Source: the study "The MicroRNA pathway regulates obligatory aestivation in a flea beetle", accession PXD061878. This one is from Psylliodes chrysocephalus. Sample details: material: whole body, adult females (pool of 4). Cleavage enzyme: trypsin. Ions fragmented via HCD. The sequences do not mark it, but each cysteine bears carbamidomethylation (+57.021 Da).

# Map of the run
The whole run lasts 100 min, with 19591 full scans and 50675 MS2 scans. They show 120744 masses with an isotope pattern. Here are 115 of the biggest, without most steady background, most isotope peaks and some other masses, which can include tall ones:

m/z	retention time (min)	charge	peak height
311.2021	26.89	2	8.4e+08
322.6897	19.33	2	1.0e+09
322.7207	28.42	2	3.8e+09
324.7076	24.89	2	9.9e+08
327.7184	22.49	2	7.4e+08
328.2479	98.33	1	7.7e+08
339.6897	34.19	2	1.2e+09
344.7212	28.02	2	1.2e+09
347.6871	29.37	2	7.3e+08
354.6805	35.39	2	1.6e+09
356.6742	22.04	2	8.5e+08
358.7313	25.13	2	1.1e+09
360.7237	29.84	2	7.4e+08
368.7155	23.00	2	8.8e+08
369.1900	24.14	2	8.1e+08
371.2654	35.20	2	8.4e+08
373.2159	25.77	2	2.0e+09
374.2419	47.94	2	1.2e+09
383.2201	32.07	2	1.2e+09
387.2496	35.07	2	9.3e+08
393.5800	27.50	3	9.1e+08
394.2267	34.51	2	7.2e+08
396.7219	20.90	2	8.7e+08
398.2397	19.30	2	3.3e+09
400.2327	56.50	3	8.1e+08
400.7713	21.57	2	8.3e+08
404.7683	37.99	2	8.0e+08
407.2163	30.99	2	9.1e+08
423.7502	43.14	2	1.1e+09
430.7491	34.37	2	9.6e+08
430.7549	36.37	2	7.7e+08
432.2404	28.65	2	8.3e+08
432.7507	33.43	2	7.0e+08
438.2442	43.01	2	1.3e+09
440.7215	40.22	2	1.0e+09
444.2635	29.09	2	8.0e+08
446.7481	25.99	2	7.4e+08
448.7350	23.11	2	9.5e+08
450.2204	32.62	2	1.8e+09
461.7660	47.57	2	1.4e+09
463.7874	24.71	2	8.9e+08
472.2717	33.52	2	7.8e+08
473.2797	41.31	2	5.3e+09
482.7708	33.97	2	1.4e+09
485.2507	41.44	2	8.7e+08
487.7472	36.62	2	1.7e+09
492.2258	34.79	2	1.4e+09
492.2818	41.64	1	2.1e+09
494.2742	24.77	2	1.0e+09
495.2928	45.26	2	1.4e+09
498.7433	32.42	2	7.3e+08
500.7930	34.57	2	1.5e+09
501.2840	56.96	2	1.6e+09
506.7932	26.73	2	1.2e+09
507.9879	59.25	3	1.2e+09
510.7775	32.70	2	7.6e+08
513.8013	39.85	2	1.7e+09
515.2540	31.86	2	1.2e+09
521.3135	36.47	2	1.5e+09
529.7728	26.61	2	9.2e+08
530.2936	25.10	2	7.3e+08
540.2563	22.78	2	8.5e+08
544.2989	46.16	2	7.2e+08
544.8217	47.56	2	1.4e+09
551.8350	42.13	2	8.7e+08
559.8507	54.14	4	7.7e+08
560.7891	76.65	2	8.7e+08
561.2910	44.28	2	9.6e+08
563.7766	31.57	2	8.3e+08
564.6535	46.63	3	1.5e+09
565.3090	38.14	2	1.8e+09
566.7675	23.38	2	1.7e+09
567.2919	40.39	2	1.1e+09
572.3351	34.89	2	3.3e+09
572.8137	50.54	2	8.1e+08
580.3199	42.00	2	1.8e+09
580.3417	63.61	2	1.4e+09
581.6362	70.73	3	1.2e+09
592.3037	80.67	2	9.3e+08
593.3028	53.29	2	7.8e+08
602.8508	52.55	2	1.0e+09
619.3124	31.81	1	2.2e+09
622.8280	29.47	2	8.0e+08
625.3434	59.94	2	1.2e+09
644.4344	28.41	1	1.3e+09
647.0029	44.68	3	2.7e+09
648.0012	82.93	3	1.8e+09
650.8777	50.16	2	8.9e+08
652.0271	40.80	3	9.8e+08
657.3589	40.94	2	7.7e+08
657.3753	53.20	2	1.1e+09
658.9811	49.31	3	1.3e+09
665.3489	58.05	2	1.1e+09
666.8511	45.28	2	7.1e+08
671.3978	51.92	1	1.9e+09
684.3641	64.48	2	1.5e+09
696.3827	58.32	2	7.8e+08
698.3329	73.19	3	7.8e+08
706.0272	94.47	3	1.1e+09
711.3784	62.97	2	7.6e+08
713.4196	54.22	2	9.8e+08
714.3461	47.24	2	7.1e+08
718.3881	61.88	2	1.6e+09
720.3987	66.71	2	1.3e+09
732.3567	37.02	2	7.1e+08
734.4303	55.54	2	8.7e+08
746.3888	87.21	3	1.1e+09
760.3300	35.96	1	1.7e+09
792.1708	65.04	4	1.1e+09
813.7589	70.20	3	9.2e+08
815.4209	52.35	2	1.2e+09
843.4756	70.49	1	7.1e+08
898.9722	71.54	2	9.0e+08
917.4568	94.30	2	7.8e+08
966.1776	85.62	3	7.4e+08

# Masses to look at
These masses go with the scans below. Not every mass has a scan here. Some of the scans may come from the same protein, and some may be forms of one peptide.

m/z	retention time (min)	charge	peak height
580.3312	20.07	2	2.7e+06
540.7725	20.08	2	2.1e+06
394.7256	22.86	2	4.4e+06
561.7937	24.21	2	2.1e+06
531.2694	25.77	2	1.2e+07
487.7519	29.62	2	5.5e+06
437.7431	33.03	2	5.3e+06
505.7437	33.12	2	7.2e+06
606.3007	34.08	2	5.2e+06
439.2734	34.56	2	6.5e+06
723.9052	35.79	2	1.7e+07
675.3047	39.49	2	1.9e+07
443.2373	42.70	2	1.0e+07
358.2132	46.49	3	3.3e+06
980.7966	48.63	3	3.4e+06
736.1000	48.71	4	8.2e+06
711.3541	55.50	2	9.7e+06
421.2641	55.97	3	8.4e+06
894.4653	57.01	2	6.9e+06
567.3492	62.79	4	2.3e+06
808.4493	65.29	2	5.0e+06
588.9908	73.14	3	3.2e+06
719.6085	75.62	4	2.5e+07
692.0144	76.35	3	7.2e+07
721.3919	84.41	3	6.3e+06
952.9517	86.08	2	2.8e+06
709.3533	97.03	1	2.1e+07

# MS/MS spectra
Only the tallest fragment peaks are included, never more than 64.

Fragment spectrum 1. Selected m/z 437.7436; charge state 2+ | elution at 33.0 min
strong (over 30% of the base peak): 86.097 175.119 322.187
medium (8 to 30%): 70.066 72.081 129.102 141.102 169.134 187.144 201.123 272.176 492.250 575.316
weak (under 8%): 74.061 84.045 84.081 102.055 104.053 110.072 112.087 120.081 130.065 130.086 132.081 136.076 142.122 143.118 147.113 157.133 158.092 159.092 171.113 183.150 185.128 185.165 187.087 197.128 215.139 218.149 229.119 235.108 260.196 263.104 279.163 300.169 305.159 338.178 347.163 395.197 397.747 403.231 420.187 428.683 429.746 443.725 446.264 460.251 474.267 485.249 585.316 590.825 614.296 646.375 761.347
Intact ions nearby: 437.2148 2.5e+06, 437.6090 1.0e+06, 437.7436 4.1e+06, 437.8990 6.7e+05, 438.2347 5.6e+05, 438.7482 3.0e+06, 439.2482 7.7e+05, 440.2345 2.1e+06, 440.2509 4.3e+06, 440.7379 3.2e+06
Candidate: LWTALDR
Reliability: 55%
Could also be: anything else 45%
Protein: Pyridoxal-dependent decarboxylase domain-containing protein 1 (PSYICH_LOCUS11865, A0A9P0D9H1), if the peptide is right
Fragment annotation: 86.097 immonium L/I, 175.119 y1, 575.316 y5, 272.176 a2, 159.092 immonium W, 300.169 b2, 474.267 y4, 158.092 y1-NH3, 112.087 immonium R-NH3, 403.231 y3, 74.061 immonium T

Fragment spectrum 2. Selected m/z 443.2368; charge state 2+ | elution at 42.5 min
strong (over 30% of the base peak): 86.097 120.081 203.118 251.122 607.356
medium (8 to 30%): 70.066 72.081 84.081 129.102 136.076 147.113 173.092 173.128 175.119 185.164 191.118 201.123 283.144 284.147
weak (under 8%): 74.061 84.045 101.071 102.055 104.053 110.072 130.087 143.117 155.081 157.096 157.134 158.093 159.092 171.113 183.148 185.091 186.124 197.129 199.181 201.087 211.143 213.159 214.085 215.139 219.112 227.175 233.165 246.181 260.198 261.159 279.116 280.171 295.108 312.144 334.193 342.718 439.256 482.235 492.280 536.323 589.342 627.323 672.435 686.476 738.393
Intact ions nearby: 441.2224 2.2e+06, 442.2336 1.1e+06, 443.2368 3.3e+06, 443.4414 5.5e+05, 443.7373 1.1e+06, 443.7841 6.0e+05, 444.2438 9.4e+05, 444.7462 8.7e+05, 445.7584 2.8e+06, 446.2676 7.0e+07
Candidate: FMATFLR
Reliability: 95%
Protein: Protein kinase C (PSYICH_LOCUS14282, A0A9P0DD56)
Fragment annotation: 120.081 immonium F, 86.097 immonium L/I, 251.122 a2, 607.356 y5, 175.119 y1, 173.092 internal AT, 279.116 b2, 233.165 internal FL-CO, 536.323 y4, 738.393 y6, 104.053 immonium M, 74.061 immonium T, 158.093 y1-NH3, 155.081 internal AT-H2O, 589.342 y5-H2O, 261.159 internal FL

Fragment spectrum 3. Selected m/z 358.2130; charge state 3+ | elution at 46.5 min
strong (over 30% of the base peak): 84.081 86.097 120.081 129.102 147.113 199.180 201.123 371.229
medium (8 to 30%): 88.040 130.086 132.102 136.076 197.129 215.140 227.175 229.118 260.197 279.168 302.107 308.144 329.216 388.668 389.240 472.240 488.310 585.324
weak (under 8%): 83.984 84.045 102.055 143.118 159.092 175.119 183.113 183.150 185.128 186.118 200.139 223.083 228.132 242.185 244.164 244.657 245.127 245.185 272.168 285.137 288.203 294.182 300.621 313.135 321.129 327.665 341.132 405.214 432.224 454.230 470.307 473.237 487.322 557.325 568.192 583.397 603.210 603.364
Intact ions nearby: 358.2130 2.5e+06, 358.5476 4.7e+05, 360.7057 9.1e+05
Candidate: DLKDLVELK
Reliability: 95%
Protein: Adenosine deaminase (PSYICH_LOCUS11259, A0A9P0CVU0)
Fragment annotation: 86.097 immonium L/I, 147.113 y1, 371.229 y3-H2O, 129.102 y1-H2O, 84.081 immonium K-NH3, 201.123 a2, 585.324 b5, 260.197 y2, 472.240 b4, 130.086 y1-NH3, 389.240 y3, 488.310 y4, 229.118 b2, 329.216 a3, 88.040 a1, 84.045 immonium E-H2O, 242.185 y2-H2O, 454.230 b4-H2O, 102.055 immonium E, 186.118 y3-H2O^2, 244.657 y4^2

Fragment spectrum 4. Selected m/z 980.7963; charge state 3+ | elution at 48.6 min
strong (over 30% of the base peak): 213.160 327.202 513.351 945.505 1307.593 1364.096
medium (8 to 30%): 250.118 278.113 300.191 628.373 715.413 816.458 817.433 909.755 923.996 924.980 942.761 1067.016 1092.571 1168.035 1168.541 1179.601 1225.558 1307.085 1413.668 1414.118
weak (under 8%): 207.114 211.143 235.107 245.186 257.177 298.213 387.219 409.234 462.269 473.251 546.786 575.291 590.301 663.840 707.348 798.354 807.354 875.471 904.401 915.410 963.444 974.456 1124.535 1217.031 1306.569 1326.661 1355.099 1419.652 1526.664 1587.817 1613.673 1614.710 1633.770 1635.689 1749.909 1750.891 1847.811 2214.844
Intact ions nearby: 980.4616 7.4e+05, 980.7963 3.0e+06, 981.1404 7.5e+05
Candidate: IVNYDSDVREDGYSFSFETSDPIKR selected as M+1
Reliability: 99%
Protein: Uncharacterized protein (PSYICH_LOCUS5894, A0A9P0CRC8)
Fragment annotation: 513.351 y4, 1364.096 y23^2, 1307.593 y22^2 M+1, 213.160 b2, 327.202 b3, 945.505 y8, 816.458 y7, 1179.601 y10, 1092.571 y9, 1225.558 y21^2, 1168.541 y20^2 M+1, 1067.016 y18^2, 1307.085 y22^2, 1413.668 y24^2, 715.413 y6, 628.373 y5, 250.118 internal NY-CO, 1168.035 y20^2, 278.113 internal NY, 942.761 y24^3, 590.301 y10^2, 473.251 y8^2, 1355.099 y23-H2O^2, 707.348 y12^2, 1326.661 y11, 974.456 precursor-H2O^3, 1526.664 b13, 1306.569 b11, 1124.535 y19^2, 807.354 b7, 257.177 y4^2, 546.786 y9^2, 1633.770 y14, 663.840 y11^2, 1847.811 b16, 211.143 internal PI, 235.107 internal SF, 798.354 b14-H2O^2, 1217.031 y21-NH3^2, 207.114 internal SF-CO, 915.410 b16-H2O^2

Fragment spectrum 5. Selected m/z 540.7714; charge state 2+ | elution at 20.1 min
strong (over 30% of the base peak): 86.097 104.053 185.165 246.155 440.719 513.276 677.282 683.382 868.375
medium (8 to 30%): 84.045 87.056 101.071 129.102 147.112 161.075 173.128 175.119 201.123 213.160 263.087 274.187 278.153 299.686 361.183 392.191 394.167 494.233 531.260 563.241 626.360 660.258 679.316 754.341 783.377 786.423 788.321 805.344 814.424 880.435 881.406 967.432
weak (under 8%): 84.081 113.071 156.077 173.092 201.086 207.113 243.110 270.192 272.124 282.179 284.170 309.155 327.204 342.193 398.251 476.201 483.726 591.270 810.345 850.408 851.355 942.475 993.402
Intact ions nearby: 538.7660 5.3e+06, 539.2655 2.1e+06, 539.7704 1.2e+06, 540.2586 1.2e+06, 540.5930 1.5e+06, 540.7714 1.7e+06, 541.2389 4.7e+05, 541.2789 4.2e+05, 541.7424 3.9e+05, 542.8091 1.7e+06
Candidate: IVNYDSDVR
Reliability: 99%
Protein: Uncharacterized protein (PSYICH_LOCUS5894, A0A9P0CRC8)
Fragment annotation: 86.097 immonium L/I, 185.165 a2, 868.375 y7, 213.160 b2, 274.187 y2, 175.119 y1, 754.341 y6, 967.432 y8, 87.056 immonium N, 591.270 y5, 327.204 b3, 851.355 y7-NH3
Further peaks fit a co-eluting peptide: RLQDIGMQNSDDAR, 3+, precursor 540.26. Ions: 246.155 y2, 270.192 b2, 361.183 y3, 398.251 b3, 513.276 b4, 563.241 y5, 626.360 b5, 677.282 y6, 683.382 b6, 805.344 y7, 814.424 b7, 993.402 y9

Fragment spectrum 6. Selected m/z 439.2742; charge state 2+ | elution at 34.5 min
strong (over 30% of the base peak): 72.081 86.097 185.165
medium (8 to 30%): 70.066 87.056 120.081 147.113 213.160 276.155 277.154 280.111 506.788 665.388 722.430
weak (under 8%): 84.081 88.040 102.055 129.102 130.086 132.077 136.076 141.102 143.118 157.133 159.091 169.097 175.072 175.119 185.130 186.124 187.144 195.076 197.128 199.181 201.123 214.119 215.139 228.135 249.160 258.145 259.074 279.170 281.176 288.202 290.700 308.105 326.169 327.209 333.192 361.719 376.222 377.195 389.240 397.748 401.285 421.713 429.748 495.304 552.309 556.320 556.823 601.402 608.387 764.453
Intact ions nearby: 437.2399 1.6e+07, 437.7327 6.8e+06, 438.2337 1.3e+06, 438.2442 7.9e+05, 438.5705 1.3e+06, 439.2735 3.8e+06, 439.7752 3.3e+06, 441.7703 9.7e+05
Candidate: IVLYIEK
Reliability: 99%
Protein: RCC1-like domain-containing protein (PSYICH_LOCUS5566, A0A9P0CRJ2)
Fragment annotation: 86.097 immonium L/I, 185.165 a2, 72.081 immonium V, 213.160 b2, 665.388 y5, 147.113 y1, 277.154 internal LY, 276.155 y2, 129.102 y1-H2O, 389.240 y3, 552.309 y4, 258.145 y2-H2O, 764.453 y6, 249.160 internal LY-CO, 130.086 y1-NH3, 136.076 immonium Y, 84.081 immonium K-NH3, 333.192 y5^2, 376.222 internal VLY, 102.055 immonium E

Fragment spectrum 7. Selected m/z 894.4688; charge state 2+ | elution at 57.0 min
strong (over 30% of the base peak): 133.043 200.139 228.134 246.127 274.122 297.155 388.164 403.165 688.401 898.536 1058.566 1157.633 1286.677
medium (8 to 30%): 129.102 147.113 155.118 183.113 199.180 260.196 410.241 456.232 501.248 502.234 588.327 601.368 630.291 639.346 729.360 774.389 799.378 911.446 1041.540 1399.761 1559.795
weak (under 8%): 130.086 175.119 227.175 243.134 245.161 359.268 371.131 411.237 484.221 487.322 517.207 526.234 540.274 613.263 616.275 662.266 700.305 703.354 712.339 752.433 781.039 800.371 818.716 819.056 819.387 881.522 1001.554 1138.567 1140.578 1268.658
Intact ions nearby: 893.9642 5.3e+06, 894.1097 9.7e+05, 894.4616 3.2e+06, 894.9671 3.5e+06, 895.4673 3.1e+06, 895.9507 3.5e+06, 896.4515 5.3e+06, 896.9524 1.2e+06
Candidate: NICIEVCPISNQVLK selected as M+1
Reliability: 99%
Protein: Adenosine deaminase (PSYICH_LOCUS11259, A0A9P0CVU0)
Fragment annotation: 388.164 b3, 898.536 y8, 1058.566 y9, 200.139 a2, 1286.677 y11, 403.165 internal CIE, 228.134 b2, 1157.633 y10, 246.127 internal IC-CO, 274.122 internal IC, 133.043 immonium C(cam), 688.401 y6, 1399.761 y12, 630.291 b5, 1559.795 y13, 502.234 internal CIEV, 501.248 b4, 729.360 b6, 260.196 y2, 129.102 y1-H2O, 601.368 y5, 1041.540 y9-NH3, 639.346 internal PISNQV, 147.113 y1, 1268.658 y11-H2O, 540.274 internal PISNQ, 613.263 b5-NH3, 487.322 y4, 359.268 y3, 712.339 b6-NH3, 484.221 b4-NH3, 130.086 y1-NH3, 243.134 internal IE

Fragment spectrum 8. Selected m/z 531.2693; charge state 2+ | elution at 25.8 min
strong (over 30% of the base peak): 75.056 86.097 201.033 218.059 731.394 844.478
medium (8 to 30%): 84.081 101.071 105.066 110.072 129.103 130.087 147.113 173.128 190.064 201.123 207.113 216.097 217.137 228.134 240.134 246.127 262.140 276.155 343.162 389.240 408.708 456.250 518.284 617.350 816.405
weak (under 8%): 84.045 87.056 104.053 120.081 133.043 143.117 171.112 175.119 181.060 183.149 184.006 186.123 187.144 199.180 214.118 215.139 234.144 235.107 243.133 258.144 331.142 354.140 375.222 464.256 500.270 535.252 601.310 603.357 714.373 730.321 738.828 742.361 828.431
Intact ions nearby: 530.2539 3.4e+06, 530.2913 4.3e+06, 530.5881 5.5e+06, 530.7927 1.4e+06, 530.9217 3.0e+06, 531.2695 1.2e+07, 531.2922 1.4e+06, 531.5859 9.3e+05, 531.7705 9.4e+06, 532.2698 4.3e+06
Candidate: GCINVELEK
Reliability: 99%
Protein: 27 kDa hemolymph protein (PSYICH_LOCUS15510, A0A9P0DDS2)
Fragment annotation: 218.059 b2, 86.097 immonium L/I, 731.394 y6, 844.478 y7, 190.064 a2, 147.113 y1, 129.103 y1-H2O, 518.284 y4, 617.350 y5, 389.240 y3, 130.087 y1-NH3, 343.162 internal NVE, 228.134 internal IN, 84.081 immonium K-NH3, 276.155 y2, 214.118 internal NV, 133.043 immonium C(cam), 258.144 y2-H2O, 714.373 y6-NH3, 331.142 b3, 87.056 immonium N, 500.270 y4-H2O, 84.045 immonium E-H2O, 215.139 internal EL-CO, 243.133 internal EL, 186.123 internal NV-CO

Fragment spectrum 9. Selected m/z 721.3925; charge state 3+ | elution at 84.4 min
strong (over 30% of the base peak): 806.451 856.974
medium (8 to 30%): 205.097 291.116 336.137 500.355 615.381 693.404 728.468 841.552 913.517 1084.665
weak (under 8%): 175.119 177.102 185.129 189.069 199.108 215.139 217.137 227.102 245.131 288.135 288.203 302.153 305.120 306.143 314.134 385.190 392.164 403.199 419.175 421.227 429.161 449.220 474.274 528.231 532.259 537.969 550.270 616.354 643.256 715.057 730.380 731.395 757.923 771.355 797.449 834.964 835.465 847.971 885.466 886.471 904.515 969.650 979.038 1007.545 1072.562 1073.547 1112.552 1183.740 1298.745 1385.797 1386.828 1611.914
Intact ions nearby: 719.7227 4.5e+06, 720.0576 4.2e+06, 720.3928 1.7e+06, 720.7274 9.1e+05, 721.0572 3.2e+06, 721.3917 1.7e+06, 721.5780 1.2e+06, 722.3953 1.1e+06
Candidate: FGMLTPESDVDKLLDLVIR selected as M+1
Reliability: 99%
Protein: Pyridoxal-dependent decarboxylase domain-containing protein 1 (PSYICH_LOCUS11865, A0A9P0D9H1)
Fragment annotation: 806.451 y14^2, 856.974 y15^2, 336.137 b3, 205.097 b2, 500.355 y4, 913.517 y16^2, 693.404 y12^2, 728.468 y6, 1084.665 y9, 841.552 y7, 615.381 y5, 969.650 y8, 1007.545 y18^2, 175.119 y1, 429.161 internal PESD, 757.923 y13^2, 1385.797 y12, 217.137 internal ML-CO, 421.227 a4, 847.971 y15-H2O^2, 215.139 internal LT, 643.256 internal PESDVD, 532.259 b5-H2O, 177.102 a2, 245.131 internal ML, 797.449 y14-H2O^2, 302.153 internal GML, 1183.740 y10, 199.108 internal TP, 227.102 internal PE, 288.203 y2, 979.038 y17^2, 550.270 b5, 403.199 internal GMLT, 904.515 y16-H2O^2, 715.057 precursor-H2O^3, 314.134 internal PES, 449.220 b4, 528.231 internal PESDV, 189.069 internal GM

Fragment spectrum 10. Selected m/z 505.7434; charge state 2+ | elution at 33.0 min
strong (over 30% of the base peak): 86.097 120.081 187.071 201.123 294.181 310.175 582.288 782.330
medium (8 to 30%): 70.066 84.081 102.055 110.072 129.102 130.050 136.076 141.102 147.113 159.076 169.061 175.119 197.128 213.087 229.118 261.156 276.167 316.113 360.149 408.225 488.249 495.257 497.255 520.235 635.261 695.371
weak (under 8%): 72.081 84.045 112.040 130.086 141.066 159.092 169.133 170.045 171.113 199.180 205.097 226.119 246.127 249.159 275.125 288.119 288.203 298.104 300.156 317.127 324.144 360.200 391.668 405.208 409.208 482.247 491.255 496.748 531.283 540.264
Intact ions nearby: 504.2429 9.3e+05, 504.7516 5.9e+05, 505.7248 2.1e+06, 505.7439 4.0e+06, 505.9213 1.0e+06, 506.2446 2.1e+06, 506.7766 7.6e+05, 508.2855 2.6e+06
Candidate: (+42.01)-SGEISSFNK
Reliability: 99%
Protein: Protein CutA homolog (PSYICH_LOCUS12993, A0A9P0D8D5)
Fragment annotation: 201.123 internal IS, 86.097 immonium L/I, 187.071 b2, 582.288 y5, 120.081 immonium F, 102.055 a1, 695.371 y6, 129.102 y1-H2O, 316.113 b3, 147.113 y1, 261.156 y2, 169.061 b2-H2O, 495.257 y4, 159.076 a2, 84.081 immonium K-NH3, 130.050 b1, 408.225 y3, 288.119 a3, 130.086 y1-NH3, 298.104 b3-H2O, 84.045 immonium E-H2O, 300.156 internal GEI

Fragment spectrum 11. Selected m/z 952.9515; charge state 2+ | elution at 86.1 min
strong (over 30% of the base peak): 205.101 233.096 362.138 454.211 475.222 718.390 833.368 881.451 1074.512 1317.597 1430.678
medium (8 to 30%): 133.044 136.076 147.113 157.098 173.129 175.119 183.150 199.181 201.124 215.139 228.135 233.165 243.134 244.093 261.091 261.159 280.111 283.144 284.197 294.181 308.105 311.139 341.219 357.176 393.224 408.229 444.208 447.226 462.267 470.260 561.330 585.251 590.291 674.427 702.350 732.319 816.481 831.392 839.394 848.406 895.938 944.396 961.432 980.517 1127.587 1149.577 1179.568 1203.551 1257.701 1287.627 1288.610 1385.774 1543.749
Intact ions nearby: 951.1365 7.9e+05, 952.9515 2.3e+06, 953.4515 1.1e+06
Candidate: TMEILNELQTFMCFK
Reliability: 99%
Protein: 27 kDa hemolymph protein (PSYICH_LOCUS15510, A0A9P0DDS2)
Fragment annotation: 362.138 b3, 233.096 b2, 1317.597 y10, 205.101 a2, 1430.678 y11, 1074.512 y8, 454.211 y3, 475.222 b4, 833.368 y6, 961.432 y7, 732.319 y5, 585.251 y4, 1203.551 y9, 215.139 internal EI-CO, 357.176 internal LNE, 294.181 y2, 244.093 internal NE, 243.134 internal EI, 228.135 internal LN, 944.396 y7-NH3, 702.350 b6, 447.226 a4, 341.219 internal ILN, 261.091 internal ME, 280.111 internal CF-CO, 831.392 b7, 133.044 immonium C(cam), 308.105 internal CF, 470.260 internal EILN, 147.113 y1

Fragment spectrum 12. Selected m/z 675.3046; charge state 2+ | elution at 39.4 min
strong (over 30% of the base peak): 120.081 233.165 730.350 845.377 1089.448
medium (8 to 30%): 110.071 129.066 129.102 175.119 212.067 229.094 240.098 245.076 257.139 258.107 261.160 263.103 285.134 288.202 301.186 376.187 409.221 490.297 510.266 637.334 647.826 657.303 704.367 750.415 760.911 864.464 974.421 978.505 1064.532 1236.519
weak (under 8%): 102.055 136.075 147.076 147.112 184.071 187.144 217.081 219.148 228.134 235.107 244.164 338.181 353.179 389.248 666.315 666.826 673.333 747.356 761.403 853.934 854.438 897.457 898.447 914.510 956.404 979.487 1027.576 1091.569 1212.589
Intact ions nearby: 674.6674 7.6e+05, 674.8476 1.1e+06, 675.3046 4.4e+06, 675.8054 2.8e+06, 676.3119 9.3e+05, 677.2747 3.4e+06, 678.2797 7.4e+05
Candidate: LFDEDGYTAYR
Reliability: 99%
Protein: Translocon-associated protein subunit delta (PSYICH_LOCUS4434, A0A9P0CPS4)
Fragment annotation: 233.165 a2, 1089.448 y9, 120.081 immonium F, 730.350 y6, 845.377 y7, 261.160 b2, 974.421 y8, 175.119 y1, 510.266 y4, 1236.519 y10, 376.187 b3, 263.103 internal FD, 409.221 y3, 245.076 internal DE, 338.181 y2, 136.075 immonium Y, 673.333 y5, 102.055 immonium E, 956.404 y8-H2O, 235.107 internal AY, 217.081 internal DE-CO
Further peaks fit a co-eluting peptide: EQLNNLM(+15.99)TTLR, 2+, precursor 674.85. Ions: 258.107 b2, 288.202 y2, 389.248 y3, 490.297 y4, 637.334 y5, 750.415 y6, 864.464 y7, 978.505 y8

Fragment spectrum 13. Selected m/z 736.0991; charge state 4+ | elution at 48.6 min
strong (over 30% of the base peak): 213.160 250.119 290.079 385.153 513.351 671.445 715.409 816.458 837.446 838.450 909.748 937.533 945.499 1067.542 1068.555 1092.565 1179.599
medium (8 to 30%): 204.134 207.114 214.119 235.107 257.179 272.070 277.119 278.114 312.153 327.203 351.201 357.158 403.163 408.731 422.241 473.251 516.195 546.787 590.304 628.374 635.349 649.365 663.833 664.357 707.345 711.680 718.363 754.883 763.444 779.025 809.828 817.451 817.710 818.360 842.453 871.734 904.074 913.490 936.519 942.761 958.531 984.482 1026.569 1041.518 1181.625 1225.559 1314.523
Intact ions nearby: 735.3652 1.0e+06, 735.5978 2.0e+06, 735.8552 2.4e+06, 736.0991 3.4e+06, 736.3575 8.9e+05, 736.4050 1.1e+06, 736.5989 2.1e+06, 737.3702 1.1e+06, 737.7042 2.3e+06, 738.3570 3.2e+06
Candidate: IVNYDSDVREDGYSFSFETSDPIKR selected as M+2
Reliability: 99%
Protein: Uncharacterized protein (PSYICH_LOCUS5894, A0A9P0CRC8)
Fragment annotation: 513.351 y4, 909.748 y23^3, 213.160 b2, 816.458 y7, 250.119 internal NY-CO, 945.499 y8, 1092.565 y9, 1179.599 y10, 715.409 y6, 871.734 y22^3, 590.304 y10^2, 278.114 internal NY, 327.203 b3, 711.680 y18^3, 546.787 y9^2, 408.731 y7^2, 257.179 y4^2, 1225.559 y21^2, 942.761 y24^3, 707.345 y12^2, 214.119 internal VN, 277.119 internal FE, 207.114 internal SF-CO, 473.251 y8^2, 628.374 y5, 779.025 y20^3, 663.833 y11^2, 235.107 internal SF

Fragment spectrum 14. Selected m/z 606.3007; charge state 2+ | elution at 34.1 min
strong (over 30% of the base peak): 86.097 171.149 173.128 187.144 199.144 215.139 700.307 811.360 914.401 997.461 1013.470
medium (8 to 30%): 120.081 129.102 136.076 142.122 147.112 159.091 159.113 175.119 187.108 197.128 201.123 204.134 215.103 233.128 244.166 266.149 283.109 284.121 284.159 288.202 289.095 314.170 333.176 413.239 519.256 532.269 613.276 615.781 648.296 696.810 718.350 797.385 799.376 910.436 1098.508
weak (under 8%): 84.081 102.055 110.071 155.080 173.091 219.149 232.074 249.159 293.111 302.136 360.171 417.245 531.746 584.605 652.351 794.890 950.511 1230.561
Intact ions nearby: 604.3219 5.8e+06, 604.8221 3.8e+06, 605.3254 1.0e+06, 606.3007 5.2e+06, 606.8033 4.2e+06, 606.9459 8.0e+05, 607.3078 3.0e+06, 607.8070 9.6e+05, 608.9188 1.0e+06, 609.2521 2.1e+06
Candidate: ITSVYEWEGK
Reliability: 99%
Protein: Protein CutA homolog (PSYICH_LOCUS12993, A0A9P0D8D5)
Fragment annotation: 86.097 immonium L/I, 187.144 a2, 997.461 y8, 215.139 b2, 811.360 y6, 129.102 y1-H2O, 136.076 immonium Y, 284.159 b3-H2O, 519.256 y4, 1098.508 y9, 204.134 y2, 648.296 y5, 197.128 b2-H2O, 187.108 y2-NH3, 910.436 y7, 147.112 y1, 333.176 y3, 159.091 immonium W, 84.081 immonium K-NH3, 102.055 immonium E

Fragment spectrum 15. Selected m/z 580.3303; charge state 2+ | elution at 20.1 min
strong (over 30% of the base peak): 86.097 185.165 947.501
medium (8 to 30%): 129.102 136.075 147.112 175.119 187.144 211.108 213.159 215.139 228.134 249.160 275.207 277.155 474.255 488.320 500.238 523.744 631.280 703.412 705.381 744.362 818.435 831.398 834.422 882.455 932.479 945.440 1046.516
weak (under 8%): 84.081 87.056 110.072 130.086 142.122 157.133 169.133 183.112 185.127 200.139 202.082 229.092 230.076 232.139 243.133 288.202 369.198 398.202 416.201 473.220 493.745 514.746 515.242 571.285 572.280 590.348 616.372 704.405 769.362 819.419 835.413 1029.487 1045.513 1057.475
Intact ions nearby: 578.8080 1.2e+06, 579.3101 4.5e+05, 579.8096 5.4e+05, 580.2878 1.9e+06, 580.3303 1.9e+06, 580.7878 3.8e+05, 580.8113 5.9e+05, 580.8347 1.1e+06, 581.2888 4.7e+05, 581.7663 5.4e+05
Candidate: LVIEDSVEKK
Reliability: 90%
Protein: Uncharacterized protein (PSYICH_LOCUS12284, A0A9P0D222)
Fragment annotation: 86.097 immonium L/I, 185.165 a2, 947.501 y8, 213.159 b2, 129.102 y1-H2O, 474.255 y8^2, 834.422 y7, 147.112 y1, 275.207 y2, 705.381 y6, 84.081 immonium K-NH3, 590.348 y5, 130.086 y1-NH3
Further peaks fit a co-eluting peptide: LTNSLMMHGR, 2+, precursor 580.29. Ions: 175.119 y1, 215.139 b2, 232.139 y2, 369.198 y3, 500.238 y4, 631.280 y5, 744.362 y6, 831.398 y7, 945.440 y8

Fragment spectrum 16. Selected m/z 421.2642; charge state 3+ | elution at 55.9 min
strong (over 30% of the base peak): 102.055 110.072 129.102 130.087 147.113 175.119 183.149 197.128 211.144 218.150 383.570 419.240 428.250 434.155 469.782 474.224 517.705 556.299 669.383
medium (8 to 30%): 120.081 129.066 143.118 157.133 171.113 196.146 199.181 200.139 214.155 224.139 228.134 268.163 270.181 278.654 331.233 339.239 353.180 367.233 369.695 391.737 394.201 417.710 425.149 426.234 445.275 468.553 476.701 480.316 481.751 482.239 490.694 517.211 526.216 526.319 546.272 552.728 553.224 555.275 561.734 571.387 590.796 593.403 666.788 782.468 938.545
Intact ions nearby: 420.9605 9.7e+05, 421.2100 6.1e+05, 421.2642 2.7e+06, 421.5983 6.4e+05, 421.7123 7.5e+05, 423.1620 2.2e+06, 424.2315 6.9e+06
Candidate: LPLGVLIHPFR
Reliability: 99%
Protein: Protein transport protein Sec24A (PSYICH_LOCUS534, A0A9P0G5F2)
Fragment annotation: 383.570 y10^3, 419.240 y3, 183.149 a2, 556.299 y4, 469.782 y8^2, 175.119 y1, 211.144 b2, 110.072 immonium H, 669.383 y5, 526.319 y9^2, 270.181 internal LGV, 391.737 y6^2, 782.468 y6, 120.081 immonium F, 278.654 y4^2, 367.233 internal PLGV, 480.316 b5, 593.403 b6, 268.163 internal PLG

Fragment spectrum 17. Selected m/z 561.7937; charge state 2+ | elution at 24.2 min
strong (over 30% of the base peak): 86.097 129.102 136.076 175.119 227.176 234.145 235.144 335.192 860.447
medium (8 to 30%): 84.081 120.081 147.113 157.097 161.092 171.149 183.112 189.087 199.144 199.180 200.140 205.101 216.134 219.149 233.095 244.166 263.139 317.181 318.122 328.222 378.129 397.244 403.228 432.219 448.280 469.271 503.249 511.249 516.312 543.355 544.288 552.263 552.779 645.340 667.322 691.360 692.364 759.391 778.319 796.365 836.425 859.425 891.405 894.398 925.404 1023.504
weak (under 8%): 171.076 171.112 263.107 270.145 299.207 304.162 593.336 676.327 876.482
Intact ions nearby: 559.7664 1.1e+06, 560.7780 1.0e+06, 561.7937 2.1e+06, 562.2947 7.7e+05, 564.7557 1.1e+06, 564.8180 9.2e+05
Candidate: VYTNELVER
Reliability: 99%
Protein: Microsomal glutathione S-transferase 1 (PSYICH_LOCUS11840, A0A9P0D121)
Fragment annotation: 136.076 immonium Y, 235.144 a2, 175.119 y1, 860.447 y7, 86.097 immonium L/I, 263.139 b2, 552.779 precursor-H2O^2, 759.391 y6, 403.228 y3, 503.249 y8-H2O^2, 516.312 y4, 1023.504 y8, 304.162 y2

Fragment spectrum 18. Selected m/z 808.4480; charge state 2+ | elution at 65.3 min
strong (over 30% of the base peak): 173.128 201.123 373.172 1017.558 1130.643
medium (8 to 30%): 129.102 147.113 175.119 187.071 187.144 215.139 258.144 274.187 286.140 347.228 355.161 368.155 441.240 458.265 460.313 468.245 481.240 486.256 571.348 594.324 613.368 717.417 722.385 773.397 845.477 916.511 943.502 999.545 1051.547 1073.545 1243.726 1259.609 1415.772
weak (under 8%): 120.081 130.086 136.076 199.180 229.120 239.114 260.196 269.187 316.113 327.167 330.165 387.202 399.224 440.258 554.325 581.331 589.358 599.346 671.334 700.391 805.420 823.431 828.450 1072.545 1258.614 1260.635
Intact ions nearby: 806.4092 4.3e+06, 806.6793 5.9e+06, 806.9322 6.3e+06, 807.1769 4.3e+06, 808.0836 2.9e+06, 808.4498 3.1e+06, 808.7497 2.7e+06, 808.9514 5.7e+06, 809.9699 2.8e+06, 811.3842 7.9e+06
Candidate: KEDLIEQILKACR
Reliability: 80%
Could also be: anything else 20%
Protein: Fanconi-associated nuclease (PSYICH_LOCUS13592, A0A9P0D5Z3), if the peptide is right
Fragment annotation: 1017.558 y8, 1130.643 y9, 373.172 b3, 486.256 b4, 613.368 y10-H2O^2, 468.245 b4-H2O, 355.161 b3-H2O, 458.265 a4, 175.119 y1, 999.545 y8-H2O, 258.144 b2, 1243.726 y10, 571.348 a5, 581.331 b5-H2O, 599.346 b5

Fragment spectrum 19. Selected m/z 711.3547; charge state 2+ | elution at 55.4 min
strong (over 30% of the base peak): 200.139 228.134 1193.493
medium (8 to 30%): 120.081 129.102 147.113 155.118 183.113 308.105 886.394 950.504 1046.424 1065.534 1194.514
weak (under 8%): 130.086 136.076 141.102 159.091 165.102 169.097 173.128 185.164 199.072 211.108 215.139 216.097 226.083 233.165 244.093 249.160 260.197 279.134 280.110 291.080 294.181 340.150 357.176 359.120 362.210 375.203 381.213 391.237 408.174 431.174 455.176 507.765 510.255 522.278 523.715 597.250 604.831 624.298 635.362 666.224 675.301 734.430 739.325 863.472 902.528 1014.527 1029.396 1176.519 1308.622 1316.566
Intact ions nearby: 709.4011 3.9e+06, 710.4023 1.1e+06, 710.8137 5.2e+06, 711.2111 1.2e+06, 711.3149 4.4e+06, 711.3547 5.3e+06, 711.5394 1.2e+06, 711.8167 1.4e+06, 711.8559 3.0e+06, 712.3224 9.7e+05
Candidate: INEDSEVLMMIK
Reliability: 99%
Protein: Protein CutA homolog (PSYICH_LOCUS12993, A0A9P0D8D5)
Fragment annotation: 200.139 a2, 228.134 b2, 147.113 y1, 1065.534 y9, 129.102 y1-H2O, 950.504 y8, 635.362 y5, 522.278 y4, 211.108 b2-NH3, 244.093 internal NE, 391.237 y3, 1308.622 y11, 734.430 y6, 260.197 y2, 130.086 y1-NH3, 863.472 y7, 357.176 b3, 340.150 b3-NH3, 359.120 internal NED, 216.097 internal NE-CO, 226.083 internal NE-H2O, 431.174 internal DSEV, 455.176 b4-NH3
Further peaks fit a co-eluting peptide: NIFCFDNESFK, 2+, precursor 710.81. Ions: 294.181 y2, 375.203 b3, 381.213 y3, 510.255 y4, 624.298 y5, 739.325 y6, 886.394 y7, 1046.424 y8, 1193.493 y9

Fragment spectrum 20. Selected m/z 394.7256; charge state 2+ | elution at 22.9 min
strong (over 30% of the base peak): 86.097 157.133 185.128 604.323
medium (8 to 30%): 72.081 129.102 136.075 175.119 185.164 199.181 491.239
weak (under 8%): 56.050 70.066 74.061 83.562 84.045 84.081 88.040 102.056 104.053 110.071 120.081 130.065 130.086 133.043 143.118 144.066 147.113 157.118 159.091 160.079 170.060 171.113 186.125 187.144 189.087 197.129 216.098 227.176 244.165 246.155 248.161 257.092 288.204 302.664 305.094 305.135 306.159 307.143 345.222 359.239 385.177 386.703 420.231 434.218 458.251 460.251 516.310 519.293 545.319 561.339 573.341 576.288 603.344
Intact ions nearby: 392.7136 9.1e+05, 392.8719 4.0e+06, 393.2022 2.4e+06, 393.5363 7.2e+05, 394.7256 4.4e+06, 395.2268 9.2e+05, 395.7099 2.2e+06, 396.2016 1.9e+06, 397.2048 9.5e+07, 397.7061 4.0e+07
Candidate: AILGQMR
Reliability: 70%
Could also be: anything else 30%
Protein: Uncharacterized protein (PSYICH_LOCUS12284, A0A9P0D222), if the peptide is right
Fragment annotation: 86.097 immonium L/I, 157.133 a2, 604.323 y5, 185.128 b2, 491.239 y4, 175.119 y1, 199.181 internal IL-CO, 143.118 internal LG-CO, 104.053 immonium M, 171.113 internal LG, 302.664 y5^2, 434.218 y3, 84.045 immonium Q-NH3, 227.176 internal IL, 306.159 y2

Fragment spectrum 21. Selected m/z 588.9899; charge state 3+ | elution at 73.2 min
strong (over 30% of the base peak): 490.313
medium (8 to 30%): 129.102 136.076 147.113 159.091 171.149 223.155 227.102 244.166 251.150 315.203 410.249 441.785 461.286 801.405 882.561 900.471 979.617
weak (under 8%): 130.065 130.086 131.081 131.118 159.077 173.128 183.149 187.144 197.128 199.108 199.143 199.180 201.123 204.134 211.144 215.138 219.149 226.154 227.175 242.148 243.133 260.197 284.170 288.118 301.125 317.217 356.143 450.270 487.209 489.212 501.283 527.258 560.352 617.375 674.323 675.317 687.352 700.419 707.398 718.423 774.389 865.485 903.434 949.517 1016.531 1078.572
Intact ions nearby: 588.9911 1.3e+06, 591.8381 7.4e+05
Candidate: HIPIVGTFVNWWAPK
Reliability: 99%
Protein: Pyridoxal-dependent decarboxylase domain-containing protein 1 (PSYICH_LOCUS11865, A0A9P0D9H1)
Fragment annotation: 244.166 y2, 251.150 b2, 223.155 a2, 159.091 immonium W, 129.102 y1-H2O, 801.405 y6, 315.203 y3, 147.113 y1, 461.286 b4, 900.471 y7, 700.419 b7-H2O, 501.283 y4, 487.209 internal NWW, 865.485 b8, 687.352 y5, 226.154 y2-H2O, 718.423 b7, 617.375 b6, 130.086 y1-NH3, 560.352 b5

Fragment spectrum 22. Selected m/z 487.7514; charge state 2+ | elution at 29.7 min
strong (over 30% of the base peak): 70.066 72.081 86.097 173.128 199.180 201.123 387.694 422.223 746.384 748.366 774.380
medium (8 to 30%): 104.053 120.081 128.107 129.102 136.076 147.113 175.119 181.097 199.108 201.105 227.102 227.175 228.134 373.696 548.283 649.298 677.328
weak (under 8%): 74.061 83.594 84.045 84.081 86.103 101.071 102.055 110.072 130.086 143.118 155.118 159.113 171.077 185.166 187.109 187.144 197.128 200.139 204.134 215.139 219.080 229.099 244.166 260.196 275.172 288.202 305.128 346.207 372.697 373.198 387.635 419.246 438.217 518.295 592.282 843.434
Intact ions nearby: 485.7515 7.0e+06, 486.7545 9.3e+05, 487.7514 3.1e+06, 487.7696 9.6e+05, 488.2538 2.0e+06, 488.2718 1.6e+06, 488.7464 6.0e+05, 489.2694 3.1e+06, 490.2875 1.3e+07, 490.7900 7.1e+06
Candidate: VTPEEMLR
Reliability: 98%
Protein: Charged multivesicular body protein 2a (PSYICH_LOCUS4798, A0A9P0CTJ6)
Fragment annotation: 387.694 y6^2, 86.097 immonium L/I, 70.066 immonium P, 173.128 a2, 201.123 b2, 774.380 y6, 72.081 immonium V, 104.053 immonium M, 175.119 y1, 677.328 y5, 548.283 y4, 227.102 internal PE, 199.108 internal TP, 181.097 internal TP-H2O, 438.217 y7^2, 74.061 immonium T, 419.246 y3, 288.202 y2, 84.045 immonium E-H2O, 102.055 immonium E

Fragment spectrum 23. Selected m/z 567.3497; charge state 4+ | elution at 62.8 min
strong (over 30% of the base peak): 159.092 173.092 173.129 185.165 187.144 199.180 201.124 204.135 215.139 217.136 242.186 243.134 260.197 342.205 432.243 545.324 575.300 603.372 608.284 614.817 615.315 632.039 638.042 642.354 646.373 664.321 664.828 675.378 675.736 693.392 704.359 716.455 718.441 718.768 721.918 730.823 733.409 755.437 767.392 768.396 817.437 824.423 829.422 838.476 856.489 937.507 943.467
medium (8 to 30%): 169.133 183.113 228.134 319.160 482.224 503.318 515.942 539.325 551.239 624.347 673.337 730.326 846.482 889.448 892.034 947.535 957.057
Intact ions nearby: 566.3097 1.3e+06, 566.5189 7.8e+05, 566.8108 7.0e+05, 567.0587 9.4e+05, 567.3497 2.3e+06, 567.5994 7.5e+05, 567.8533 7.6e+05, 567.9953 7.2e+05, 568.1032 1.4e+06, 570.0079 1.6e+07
Candidate: IKIEVIKPWISDKLTEILK
Reliability: 99%
Protein: Serine/arginine repetitive matrix protein 1 (PSYICH_LOCUS9087, A0A9P0GAP8)
Fragment annotation: 721.918 y12^2, 675.736 y17^3, 242.186 b2, 603.372 y5, 718.441 y18^3, 260.197 y2, 187.144 y3^2, 632.039 b16^3, 159.092 immonium W, 638.042 y16^3, 716.455 y6, 892.034 y15^2, 169.133 b3-H2O^2

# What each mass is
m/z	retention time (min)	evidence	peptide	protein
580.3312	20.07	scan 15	LVIEDSVEKK	Uncharacterized protein (A0A9P0D222)
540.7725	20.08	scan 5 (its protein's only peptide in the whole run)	IVNYDSDVR	Uncharacterized protein (A0A9P0CRC8) (rests on one peptide)
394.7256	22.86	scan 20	AILGQMR (uncertain)	Uncharacterized protein (A0A9P0D222), if the peptide is right
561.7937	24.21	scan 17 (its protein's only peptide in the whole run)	VYTNELVER	Microsomal glutathione S-transferase 1 (A0A9P0D121) (rests on one peptide)
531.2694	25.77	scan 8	GCINVELEK	27 kDa hemolymph protein (A0A9P0DDS2)
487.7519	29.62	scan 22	VTPEEMLR	Charged multivesicular body protein 2a (A0A9P0CTJ6)
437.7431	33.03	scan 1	LWTALDR (uncertain)	Pyridoxal-dependent decarboxylase domain-containing protein 1 (A0A9P0D9H1), if the peptide is right
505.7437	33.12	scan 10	(+42.01)-SGEISSFNK	Protein CutA homolog (A0A9P0D8D5)
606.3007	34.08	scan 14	ITSVYEWEGK	Protein CutA homolog (A0A9P0D8D5)
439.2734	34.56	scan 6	IVLYIEK	RCC1-like domain-containing protein (A0A9P0CRJ2)
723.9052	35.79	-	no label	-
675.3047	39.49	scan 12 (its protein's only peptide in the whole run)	LFDEDGYTAYR	Translocon-associated protein subunit delta (A0A9P0CPS4) (rests on one peptide)
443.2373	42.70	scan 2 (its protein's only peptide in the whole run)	FMATFLR	Protein kinase C (A0A9P0DD56) (rests on one peptide)
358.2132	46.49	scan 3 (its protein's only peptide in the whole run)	DLKDLVELK	Adenosine deaminase (A0A9P0CVU0) (rests on one peptide)
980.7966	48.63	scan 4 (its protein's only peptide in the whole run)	IVNYDSDVREDGYSFSFETSDPIKR selected as M+1	Uncharacterized protein (A0A9P0CRC8) (rests on one peptide)
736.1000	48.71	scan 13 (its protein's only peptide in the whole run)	IVNYDSDVREDGYSFSFETSDPIKR selected as M+2	Uncharacterized protein (A0A9P0CRC8) (rests on one peptide)
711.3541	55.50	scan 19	INEDSEVLMMIK	Protein CutA homolog (A0A9P0D8D5)
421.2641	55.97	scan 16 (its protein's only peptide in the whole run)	LPLGVLIHPFR	Protein transport protein Sec24A (A0A9P0G5F2) (rests on one peptide)
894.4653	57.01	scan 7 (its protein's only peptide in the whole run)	NICIEVCPISNQVLK selected as M+1	Adenosine deaminase (A0A9P0CVU0) (rests on one peptide)
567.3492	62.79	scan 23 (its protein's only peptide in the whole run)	IKIEVIKPWISDKLTEILK	Serine/arginine repetitive matrix protein 1 (A0A9P0GAP8) (rests on one peptide)
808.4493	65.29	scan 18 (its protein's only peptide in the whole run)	KEDLIEQILKACR (uncertain)	Fanconi-associated nuclease (A0A9P0D5Z3), if the peptide is right (rests on one peptide)
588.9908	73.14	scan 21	HIPIVGTFVNWWAPK	Pyridoxal-dependent decarboxylase domain-containing protein 1 (A0A9P0D9H1)
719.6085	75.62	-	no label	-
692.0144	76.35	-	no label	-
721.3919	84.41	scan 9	FGMLTPESDVDKLLDLVIR selected as M+1	Pyridoxal-dependent decarboxylase domain-containing protein 1 (A0A9P0D9H1)
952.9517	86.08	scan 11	TMEILNELQTFMCFK	27 kDa hemolymph protein (A0A9P0DDS2)
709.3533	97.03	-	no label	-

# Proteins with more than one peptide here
- Scans 3 and 7: 2 peptides of Adenosine deaminase (PSYICH_LOCUS11259, A0A9P0CVU0). These scans cover residues 298-306 and 392-406 of its 505 residues.
- Scans 4, 5 and 13: 2 peptides of Uncharacterized protein (PSYICH_LOCUS5894, A0A9P0CRC8). These scans cover residues 27-51 of its 122 residues.
- Scans 8 and 11: 2 peptides of 27 kDa hemolymph protein (PSYICH_LOCUS15510, A0A9P0DDS2). These scans cover residues 155-169 and 234-242 of its 296 residues.
- Scans 9 and 21: 2 peptides of Pyridoxal-dependent decarboxylase domain-containing protein 1 (PSYICH_LOCUS11865, A0A9P0D9H1). These scans cover residues 592-610 and 656-670 of its 774 residues. Scan 1 may belong here too.
- Scans 10, 14 and 19: 3 peptides of Protein CutA homolog (PSYICH_LOCUS12993, A0A9P0D8D5). These scans cover residues 29-37 and 81-102 of its 149 residues.